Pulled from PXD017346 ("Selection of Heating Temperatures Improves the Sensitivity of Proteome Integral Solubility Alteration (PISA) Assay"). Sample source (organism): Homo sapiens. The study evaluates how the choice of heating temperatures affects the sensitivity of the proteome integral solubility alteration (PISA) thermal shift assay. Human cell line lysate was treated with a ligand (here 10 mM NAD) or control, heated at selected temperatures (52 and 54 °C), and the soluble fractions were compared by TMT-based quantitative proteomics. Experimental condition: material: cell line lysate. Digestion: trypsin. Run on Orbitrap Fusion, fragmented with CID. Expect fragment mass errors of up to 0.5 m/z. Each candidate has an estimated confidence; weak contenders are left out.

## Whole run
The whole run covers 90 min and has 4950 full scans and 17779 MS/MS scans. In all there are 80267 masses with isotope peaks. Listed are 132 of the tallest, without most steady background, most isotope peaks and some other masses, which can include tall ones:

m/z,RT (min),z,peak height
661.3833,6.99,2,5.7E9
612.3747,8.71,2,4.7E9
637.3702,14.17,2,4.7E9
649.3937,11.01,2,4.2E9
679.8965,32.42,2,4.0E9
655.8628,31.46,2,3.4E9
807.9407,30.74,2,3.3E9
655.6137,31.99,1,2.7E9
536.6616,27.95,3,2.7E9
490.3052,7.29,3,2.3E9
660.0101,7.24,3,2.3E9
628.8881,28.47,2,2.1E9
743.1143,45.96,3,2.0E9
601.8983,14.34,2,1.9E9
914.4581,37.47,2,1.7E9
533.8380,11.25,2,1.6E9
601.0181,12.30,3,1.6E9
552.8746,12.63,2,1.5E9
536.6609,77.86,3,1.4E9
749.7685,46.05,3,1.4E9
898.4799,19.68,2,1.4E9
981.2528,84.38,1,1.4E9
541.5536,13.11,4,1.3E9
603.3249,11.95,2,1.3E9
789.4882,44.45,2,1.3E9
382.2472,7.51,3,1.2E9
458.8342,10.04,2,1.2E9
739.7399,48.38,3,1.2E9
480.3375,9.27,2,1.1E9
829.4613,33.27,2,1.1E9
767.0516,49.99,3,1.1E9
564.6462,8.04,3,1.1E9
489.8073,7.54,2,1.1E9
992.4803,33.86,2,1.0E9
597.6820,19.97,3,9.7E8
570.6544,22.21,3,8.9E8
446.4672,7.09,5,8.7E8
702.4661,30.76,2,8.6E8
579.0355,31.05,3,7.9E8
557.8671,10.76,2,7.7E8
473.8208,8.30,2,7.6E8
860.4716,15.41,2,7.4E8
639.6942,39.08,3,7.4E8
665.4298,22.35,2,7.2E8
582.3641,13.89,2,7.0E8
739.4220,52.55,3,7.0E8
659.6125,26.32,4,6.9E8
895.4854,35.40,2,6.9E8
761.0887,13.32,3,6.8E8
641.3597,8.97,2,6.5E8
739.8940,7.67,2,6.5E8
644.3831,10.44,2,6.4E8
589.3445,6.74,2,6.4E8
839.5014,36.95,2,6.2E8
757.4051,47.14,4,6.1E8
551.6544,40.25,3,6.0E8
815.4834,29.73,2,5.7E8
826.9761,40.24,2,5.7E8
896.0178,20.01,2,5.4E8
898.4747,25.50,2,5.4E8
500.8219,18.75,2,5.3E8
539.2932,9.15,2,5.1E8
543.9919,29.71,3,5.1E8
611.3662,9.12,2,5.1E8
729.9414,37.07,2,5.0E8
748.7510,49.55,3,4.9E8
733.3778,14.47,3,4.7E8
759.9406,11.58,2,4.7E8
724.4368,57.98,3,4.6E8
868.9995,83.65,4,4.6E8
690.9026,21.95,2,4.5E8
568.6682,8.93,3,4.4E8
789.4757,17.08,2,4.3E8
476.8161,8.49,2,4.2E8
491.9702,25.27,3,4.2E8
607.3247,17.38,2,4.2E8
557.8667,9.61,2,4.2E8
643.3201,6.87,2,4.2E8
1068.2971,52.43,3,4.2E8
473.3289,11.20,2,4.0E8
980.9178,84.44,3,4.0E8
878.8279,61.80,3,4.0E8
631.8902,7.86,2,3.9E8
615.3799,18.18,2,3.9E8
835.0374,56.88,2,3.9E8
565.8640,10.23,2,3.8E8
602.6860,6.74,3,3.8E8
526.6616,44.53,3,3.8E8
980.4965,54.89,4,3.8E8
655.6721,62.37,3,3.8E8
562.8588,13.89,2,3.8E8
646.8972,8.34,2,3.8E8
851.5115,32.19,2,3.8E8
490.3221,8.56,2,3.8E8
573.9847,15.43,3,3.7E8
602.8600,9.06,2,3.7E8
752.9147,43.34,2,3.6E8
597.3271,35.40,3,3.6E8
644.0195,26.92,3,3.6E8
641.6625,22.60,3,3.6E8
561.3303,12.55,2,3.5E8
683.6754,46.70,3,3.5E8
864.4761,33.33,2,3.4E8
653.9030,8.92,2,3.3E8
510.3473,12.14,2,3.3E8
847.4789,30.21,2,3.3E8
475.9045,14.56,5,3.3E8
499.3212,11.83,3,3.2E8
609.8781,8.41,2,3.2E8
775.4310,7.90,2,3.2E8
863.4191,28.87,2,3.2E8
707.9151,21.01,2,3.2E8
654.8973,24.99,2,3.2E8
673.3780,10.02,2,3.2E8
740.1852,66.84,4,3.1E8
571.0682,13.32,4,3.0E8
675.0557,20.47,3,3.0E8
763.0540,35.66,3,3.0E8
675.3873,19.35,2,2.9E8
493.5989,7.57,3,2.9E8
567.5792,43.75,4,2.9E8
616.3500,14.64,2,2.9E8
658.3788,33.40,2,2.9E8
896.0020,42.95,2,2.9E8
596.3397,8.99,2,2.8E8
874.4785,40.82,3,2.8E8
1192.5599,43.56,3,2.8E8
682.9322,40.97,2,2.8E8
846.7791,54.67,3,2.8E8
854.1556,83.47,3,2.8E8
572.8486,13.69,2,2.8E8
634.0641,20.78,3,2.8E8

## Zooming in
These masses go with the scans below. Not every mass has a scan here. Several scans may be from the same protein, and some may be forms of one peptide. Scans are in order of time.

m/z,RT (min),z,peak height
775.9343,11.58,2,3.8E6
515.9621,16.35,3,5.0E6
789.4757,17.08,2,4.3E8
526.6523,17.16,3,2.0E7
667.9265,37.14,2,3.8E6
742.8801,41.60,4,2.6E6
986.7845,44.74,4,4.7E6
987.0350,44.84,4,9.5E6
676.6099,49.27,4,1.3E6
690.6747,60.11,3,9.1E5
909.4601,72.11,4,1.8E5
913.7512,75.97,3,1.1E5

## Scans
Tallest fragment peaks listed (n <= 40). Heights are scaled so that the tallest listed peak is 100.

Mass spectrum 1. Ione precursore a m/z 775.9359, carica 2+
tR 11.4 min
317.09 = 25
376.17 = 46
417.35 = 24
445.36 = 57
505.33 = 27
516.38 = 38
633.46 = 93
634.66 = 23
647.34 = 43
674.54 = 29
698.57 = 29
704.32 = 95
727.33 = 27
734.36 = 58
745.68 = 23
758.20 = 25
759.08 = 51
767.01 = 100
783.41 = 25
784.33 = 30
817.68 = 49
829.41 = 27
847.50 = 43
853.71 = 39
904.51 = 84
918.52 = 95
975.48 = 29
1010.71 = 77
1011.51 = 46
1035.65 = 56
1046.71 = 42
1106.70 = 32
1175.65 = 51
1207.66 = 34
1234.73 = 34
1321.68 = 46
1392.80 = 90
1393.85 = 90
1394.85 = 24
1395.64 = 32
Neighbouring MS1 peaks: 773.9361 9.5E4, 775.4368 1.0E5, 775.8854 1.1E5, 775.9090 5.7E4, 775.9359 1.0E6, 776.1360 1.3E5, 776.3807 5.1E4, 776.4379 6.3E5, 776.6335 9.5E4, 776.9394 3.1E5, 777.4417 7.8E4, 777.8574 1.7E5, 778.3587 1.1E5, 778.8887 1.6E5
Ion assignments: {"317.09": "b1", "417.35": "a3", "445.36": "b3", "505.33": "y2", "516.38": "b4", "633.46": "y4", "634.66": "y4 isotope", "647.34": "b5", "734.36": "b6", "767.01": "precursor-18^2+", "817.68": "y6", "829.41": "b7-18", "847.50": "b7", "904.51": "y7", "918.52": "b8", "975.48": "b9", "1035.65": "y8", "1046.71": "b10", "1106.70": "y9", "1175.65": "b11", "1234.73": "y11"}
Candidate: [TMT6plex]-SGAAMSLAGAEK[TMT6plex] (secure, 99%)
From: Amino acid transporter heavy chain SLC3A2 (SLC3A2, P08195)

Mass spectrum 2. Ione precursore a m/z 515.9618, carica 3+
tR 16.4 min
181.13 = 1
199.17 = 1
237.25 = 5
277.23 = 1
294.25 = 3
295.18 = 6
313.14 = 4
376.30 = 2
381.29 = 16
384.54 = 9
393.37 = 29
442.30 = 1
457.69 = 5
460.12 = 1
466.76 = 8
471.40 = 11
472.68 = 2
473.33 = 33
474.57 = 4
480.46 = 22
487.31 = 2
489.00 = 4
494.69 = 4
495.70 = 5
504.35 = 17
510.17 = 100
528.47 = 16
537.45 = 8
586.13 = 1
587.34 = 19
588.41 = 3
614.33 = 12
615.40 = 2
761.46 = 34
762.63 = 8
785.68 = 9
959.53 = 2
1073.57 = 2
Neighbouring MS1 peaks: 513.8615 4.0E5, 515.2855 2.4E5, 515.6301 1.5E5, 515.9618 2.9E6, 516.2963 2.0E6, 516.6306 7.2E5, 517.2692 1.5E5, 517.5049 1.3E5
Ion assignments: {"237.25": "y2^2+", "294.25": "y3^2+", "376.30": "y1", "381.29": "b5^2+", "384.54": "y5-18^2+ or y5-17^2+", "393.37": "y5^2+", "457.69": "y6-18^2+", "466.76": "y6^2+", "471.40": "b7-18^2+", "473.33": "y2", "480.46": "b7^2+", "487.31": "a3", "510.17": "precursor-18^3+", "528.47": "b8-18^2+", "537.45": "b8^2+", "587.34": "y3", "588.41": "y3 isotope", "614.33": "b4", "615.40": "b4 isotope", "761.46": "b5", "762.63": "b5 isotope", "959.53": "b7", "1073.57": "b8"}
Candidate: [TMT6plex]-DGIVM[Oxidation]PTNPK[TMT6plex] (secure, 99%)
From: Junctional adhesion molecule A (F11R, Q9Y624)

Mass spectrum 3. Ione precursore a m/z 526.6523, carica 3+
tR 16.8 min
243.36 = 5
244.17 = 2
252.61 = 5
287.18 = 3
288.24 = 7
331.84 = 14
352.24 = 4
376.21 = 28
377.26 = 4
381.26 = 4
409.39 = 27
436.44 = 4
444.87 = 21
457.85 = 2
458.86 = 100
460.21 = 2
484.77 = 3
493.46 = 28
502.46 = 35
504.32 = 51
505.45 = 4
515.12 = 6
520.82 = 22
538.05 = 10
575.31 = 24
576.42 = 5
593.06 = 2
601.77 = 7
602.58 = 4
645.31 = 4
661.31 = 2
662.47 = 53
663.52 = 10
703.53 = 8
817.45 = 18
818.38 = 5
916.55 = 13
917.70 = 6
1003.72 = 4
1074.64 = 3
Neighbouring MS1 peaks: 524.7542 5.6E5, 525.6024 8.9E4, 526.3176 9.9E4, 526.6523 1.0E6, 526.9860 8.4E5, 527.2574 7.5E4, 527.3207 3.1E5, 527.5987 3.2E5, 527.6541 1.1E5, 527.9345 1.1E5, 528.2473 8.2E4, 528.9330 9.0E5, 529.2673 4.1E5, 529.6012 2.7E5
Ion assignments: {"252.61": "y2^2+", "331.84": "y4^2+", "376.21": "y1", "377.26": "b1", "381.26": "y5^2+", "409.39": "b5^2+", "458.86": "b6^2+", "493.46": "b7-18^2+ or y7-18^2+", "502.46": "y7^2+ or b7^2+", "504.32": "y2", "505.45": "y2 isotope", "520.82": "precursor-18^3+", "538.05": "b8^2+", "575.31": "y3 or b3", "645.31": "y4-17", "662.47": "y4", "663.52": "y4 isotope", "703.53": "b4", "817.45": "b5", "818.38": "b5 isotope", "916.55": "b6", "917.70": "b6 isotope", "1074.64": "b8"}
Candidate: [TMT6plex]-FVVQNVSAQK[TMT6plex] (secure, 99%)
From: Heat shock protein 105 kDa (HSPH1, Q92598)

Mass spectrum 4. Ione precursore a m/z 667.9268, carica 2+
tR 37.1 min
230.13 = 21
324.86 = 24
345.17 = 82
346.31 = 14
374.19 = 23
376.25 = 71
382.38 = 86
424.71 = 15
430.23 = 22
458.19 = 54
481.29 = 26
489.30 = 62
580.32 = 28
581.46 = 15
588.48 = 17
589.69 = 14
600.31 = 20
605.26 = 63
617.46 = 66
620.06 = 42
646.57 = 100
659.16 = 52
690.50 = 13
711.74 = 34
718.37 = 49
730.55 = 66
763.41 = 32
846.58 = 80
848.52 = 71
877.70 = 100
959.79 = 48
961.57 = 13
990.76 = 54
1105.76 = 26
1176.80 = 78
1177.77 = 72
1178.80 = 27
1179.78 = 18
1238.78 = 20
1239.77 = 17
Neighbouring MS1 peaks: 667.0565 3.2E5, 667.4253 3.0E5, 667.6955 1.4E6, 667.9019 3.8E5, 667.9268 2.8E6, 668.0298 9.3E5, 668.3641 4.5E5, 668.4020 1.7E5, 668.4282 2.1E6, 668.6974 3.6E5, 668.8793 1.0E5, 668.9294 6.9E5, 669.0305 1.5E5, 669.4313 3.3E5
Ion assignments: {"345.17": "b1", "376.25": "y1", "430.23": "a2", "458.19": "b2", "489.30": "y2", "600.31": "y3-17", "605.26": "b3", "617.46": "y3", "659.16": "precursor-18^2+", "690.50": "a4", "718.37": "b4", "730.55": "y4", "846.58": "b5", "877.70": "y5", "959.79": "b6", "990.76": "y6"}
Candidate: [TMT6plex]-DIFLQLK[TMT6plex] (secure, 99%)
From: Kinetochore-associated protein 1 (KNTC1, P50748)

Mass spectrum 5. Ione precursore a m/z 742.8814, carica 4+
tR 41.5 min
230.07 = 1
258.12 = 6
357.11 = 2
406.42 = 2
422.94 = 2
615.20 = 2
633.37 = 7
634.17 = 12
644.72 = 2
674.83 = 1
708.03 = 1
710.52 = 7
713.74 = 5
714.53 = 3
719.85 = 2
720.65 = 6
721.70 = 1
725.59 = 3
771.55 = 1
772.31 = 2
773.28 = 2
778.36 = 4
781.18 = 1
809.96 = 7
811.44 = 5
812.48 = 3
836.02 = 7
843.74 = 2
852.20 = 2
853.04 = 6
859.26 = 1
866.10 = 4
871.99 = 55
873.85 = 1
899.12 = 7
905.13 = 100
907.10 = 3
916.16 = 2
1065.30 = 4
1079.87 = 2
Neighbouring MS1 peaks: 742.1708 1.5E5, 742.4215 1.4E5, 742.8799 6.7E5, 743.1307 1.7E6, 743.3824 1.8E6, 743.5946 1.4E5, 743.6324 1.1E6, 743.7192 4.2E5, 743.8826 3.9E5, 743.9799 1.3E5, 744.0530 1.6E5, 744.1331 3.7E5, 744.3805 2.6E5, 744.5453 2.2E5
Ion assignments: {"258.12": "b2", "633.37": "y9^2+", "811.44": "y7", "812.48": "y7 isotope"}
Candidate: AWVWNTHADFADEC[Carbamidomethyl]PK[TMT6plex]PELLAIR (probable, 90%)
From: Ran-specific GTPase-activating protein (RANBP1, P43487)

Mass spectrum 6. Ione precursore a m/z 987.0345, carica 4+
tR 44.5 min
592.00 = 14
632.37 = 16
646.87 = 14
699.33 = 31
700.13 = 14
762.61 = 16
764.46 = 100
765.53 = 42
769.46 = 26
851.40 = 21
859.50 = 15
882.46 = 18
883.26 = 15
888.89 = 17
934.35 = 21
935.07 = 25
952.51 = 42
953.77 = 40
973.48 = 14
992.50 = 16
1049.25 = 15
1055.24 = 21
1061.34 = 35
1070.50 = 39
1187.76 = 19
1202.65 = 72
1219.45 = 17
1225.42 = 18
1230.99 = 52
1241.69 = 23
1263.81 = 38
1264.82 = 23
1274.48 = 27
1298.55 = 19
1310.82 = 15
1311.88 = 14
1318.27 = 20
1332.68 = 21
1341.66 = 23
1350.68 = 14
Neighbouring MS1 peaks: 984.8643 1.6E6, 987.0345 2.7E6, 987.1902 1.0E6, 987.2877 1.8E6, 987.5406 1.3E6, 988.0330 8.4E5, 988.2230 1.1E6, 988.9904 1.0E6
Ion assignments: {"632.37": "y12^2+", "764.46": "y7", "765.53": "y7 isotope", "769.46": "b5", "851.40": "y8", "882.46": "b6", "952.51": "y9", "953.77": "b7", "1230.99": "y24^2+", "1263.81": "y12", "1264.82": "y12 isotope", "1274.48": "y25^2+", "1310.82": "b10", "1311.88": "b10 isotope", "1341.66": "b24^2+", "1350.68": "y13"}
Candidate: [TMT6plex]-EVTPILAQTQSSGPQTSTTPQVLSPTITSPPNALPR at M+1 (uncertain, 40%); alternatively [TMT6plex]-EVTPILAQTQSSGPQ[Deamidated]TSTTPQVLSPTITSPPNALPR (outside chance, 25%); alternatively [TMT6plex]-EVTPILAQTQSSGPQTSTTPQ[Deamidated]VLSPTITSPPNALPR (outside chance, 15%); alternatively [TMT6plex]-EVTPILAQTQ[Deamidated]SSGPQTSTTPQVLSPTITSPPNALPR (outside chance, 5%)
From: Cell division cycle protein 27 homolog (CDC27, P30260), if the peptide is right

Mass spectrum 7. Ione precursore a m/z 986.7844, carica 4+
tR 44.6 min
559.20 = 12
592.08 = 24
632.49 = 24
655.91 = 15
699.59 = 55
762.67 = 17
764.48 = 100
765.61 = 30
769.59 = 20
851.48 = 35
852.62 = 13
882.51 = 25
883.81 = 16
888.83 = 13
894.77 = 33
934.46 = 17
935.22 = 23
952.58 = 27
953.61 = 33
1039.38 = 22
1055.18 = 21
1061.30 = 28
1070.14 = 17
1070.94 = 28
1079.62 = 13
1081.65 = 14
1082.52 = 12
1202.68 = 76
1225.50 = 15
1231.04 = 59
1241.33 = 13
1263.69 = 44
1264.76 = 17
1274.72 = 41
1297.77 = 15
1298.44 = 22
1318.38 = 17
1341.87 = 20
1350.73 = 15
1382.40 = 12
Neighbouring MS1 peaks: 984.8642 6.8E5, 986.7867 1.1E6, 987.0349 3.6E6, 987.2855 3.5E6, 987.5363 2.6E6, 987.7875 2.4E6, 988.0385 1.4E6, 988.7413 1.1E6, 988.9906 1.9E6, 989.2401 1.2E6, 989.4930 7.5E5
Ion assignments: {"632.49": "y12^2+", "655.91": "b10^2+", "699.59": "b11^2+", "764.48": "y7", "765.61": "y7 isotope", "769.59": "b5", "851.48": "y8", "852.62": "y8 isotope", "882.51": "b6", "894.77": "y17^2+", "934.46": "y9-18 or b16^2+", "952.58": "y9", "953.61": "b7", "1039.38": "y20^2+", "1070.14": "b19-18^2+", "1081.65": "b8", "1231.04": "y24^2+", "1241.33": "b22^2+", "1263.69": "y12", "1264.76": "y12 isotope", "1297.77": "b23^2+", "1350.73": "y13"}
Candidate: [TMT6plex]-EVTPILAQTQSSGPQTSTTPQVLSPTITSPPNALPR (probable, 90%)
From: Cell division cycle protein 27 homolog (CDC27, P30260)

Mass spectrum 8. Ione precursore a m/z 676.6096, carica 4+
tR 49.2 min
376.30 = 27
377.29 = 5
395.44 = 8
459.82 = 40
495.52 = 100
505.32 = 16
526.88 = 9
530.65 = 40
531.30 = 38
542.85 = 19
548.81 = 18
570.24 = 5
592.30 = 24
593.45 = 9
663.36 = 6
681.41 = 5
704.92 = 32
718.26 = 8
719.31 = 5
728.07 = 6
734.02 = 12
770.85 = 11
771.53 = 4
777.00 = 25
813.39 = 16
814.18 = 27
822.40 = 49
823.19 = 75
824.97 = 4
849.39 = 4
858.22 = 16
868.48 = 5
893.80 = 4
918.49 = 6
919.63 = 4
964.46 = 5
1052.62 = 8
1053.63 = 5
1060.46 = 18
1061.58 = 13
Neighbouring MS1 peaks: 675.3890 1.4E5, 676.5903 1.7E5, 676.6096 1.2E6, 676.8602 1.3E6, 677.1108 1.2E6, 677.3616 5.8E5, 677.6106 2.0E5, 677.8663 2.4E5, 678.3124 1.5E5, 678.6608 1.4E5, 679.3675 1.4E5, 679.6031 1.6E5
Ion assignments: {"376.30": "y1", "377.29": "y1 isotope", "459.82": "b6^2+", "505.32": "y2", "531.30": "y8^2+", "592.30": "y3", "593.45": "y3 isotope", "663.36": "y4", "718.26": "b4", "822.40": "y13^2+", "858.22": "y14^2+", "918.49": "b6", "964.46": "b16^2+", "1060.46": "b8", "1061.58": "y8"}
Candidate: [TMT6plex]-MEEVAEAAPQELDTIALASEK[TMT6plex] (probable, 90%)
From: Pseudouridylate synthase RPUSD2 (RPUSD2, Q8IZ73)

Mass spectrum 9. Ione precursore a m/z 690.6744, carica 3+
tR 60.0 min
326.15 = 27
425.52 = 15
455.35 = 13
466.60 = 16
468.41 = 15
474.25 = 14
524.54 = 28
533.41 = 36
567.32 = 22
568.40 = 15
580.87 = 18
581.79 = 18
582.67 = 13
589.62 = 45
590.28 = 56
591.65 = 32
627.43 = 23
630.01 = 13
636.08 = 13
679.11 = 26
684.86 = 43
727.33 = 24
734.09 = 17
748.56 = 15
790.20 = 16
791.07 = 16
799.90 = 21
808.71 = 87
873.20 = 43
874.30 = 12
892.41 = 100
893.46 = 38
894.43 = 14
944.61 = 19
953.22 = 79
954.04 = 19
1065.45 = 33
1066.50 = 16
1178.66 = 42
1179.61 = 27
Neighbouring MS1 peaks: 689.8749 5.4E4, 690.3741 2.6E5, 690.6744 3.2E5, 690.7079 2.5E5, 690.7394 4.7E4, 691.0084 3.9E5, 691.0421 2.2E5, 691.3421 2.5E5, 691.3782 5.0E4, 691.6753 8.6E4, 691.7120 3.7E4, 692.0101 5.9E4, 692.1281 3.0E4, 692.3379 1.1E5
Ion assignments: {"326.15": "y2", "455.35": "y3", "474.25": "b2", "524.54": "b8-18^2+", "533.41": "b8^2+ or a3", "580.87": "b9-18^2+", "590.28": "b9^2+", "684.86": "precursor-18^3+", "808.71": "b13^2+", "873.20": "b14^2+", "892.41": "y7", "893.46": "y7 isotope", "953.22": "b15^2+", "1065.45": "b8", "1066.50": "b8 isotope", "1178.66": "b9", "1179.61": "b9 isotope"}
Candidate: [TMT6plex]-LMSSNSTDLPLNIEC[Carbamidomethyl]F (probable, 90%)
From: Heat shock protein 105 kDa (HSPH1, Q92598)

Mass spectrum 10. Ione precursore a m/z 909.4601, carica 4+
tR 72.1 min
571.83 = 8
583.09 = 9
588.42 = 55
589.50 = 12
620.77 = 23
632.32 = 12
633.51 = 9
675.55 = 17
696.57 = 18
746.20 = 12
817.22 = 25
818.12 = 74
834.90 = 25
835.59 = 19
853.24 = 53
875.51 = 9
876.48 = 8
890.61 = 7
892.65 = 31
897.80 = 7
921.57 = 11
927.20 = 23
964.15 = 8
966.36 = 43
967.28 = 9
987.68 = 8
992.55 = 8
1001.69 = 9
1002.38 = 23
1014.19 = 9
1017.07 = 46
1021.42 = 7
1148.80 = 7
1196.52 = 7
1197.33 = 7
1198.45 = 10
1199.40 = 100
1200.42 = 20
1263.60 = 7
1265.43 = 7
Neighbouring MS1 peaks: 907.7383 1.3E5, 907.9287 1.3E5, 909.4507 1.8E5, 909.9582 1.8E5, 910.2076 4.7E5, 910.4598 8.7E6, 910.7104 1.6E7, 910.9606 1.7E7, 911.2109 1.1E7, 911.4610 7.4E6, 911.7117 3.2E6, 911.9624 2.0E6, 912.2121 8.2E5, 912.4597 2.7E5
Ion assignments: {"571.83": "y9^2+", "588.42": "y3", "589.50": "y3 isotope", "675.55": "y4", "746.20": "y5", "834.90": "y14^2+", "875.51": "y6", "892.65": "y15^2+", "966.36": "y16^2+", "992.55": "y17-18^2+", "1001.69": "y17^2+", "1198.45": "b19^2+", "1263.60": "b9"}
Candidate: [TMT6plex]-NPVNYFAEVEQIAFDPSNMPPGIEASPDK[TMT6plex] (probable, 90%)
From: Catalase (CAT, P04040)

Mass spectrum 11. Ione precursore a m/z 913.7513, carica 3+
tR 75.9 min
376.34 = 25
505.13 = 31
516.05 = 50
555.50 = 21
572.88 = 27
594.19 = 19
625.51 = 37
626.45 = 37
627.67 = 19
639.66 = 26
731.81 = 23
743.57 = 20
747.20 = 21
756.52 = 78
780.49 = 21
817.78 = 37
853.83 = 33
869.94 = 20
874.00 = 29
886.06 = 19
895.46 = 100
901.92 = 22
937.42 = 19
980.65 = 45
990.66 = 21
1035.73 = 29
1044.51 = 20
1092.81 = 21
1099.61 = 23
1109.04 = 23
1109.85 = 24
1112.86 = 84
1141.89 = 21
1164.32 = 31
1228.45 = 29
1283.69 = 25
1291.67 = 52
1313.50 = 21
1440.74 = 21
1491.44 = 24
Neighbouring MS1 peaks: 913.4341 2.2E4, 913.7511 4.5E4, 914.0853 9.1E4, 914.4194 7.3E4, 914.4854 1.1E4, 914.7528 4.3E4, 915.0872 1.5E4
Ion assignments: none
Candidate: unknown

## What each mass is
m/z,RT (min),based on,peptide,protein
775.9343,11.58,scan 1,[TMT6plex]-SGAAMSLAGAEK[TMT6plex],SLC3A2
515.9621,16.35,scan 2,[TMT6plex]-DGIVM[Oxidation]PTNPK[TMT6plex],F11R
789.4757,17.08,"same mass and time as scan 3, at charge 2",[TMT6plex]-FVVQNVSAQK[TMT6plex],HSPH1
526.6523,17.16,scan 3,[TMT6plex]-FVVQNVSAQK[TMT6plex],HSPH1
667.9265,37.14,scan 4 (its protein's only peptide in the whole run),[TMT6plex]-DIFLQLK[TMT6plex],KNTC1 (rests on one peptide)
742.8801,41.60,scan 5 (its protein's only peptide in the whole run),AWVWNTHADFADEC[Carbamidomethyl]PK[TMT6plex]PELLAIR,RANBP1 (rests on one peptide)
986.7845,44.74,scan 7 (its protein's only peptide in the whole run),[TMT6plex]-EVTPILAQTQSSGPQTSTTPQVLSPTITSPPNALPR,CDC27 (rests on one peptide)
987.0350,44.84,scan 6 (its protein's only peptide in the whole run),[TMT6plex]-EVTPILAQTQSSGPQTSTTPQVLSPTITSPPNALPR at M+1 (only a guess),"CDC27, if the peptide is right (rests on one peptide)"
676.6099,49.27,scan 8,[TMT6plex]-MEEVAEAAPQELDTIALASEK[TMT6plex],RPUSD2
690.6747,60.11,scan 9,[TMT6plex]-LMSSNSTDLPLNIEC[Carbamidomethyl]F,HSPH1
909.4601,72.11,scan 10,[TMT6plex]-NPVNYFAEVEQIAFDPSNMPPGIEASPDK[TMT6plex],CAT
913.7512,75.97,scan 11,no label,-

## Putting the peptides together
- Scans 3 and 9: 2 peptides of Heat shock protein 105 kDa (HSPH1, Q92598). These scans cover residues 276-291 and 462-471 of its 858 residues.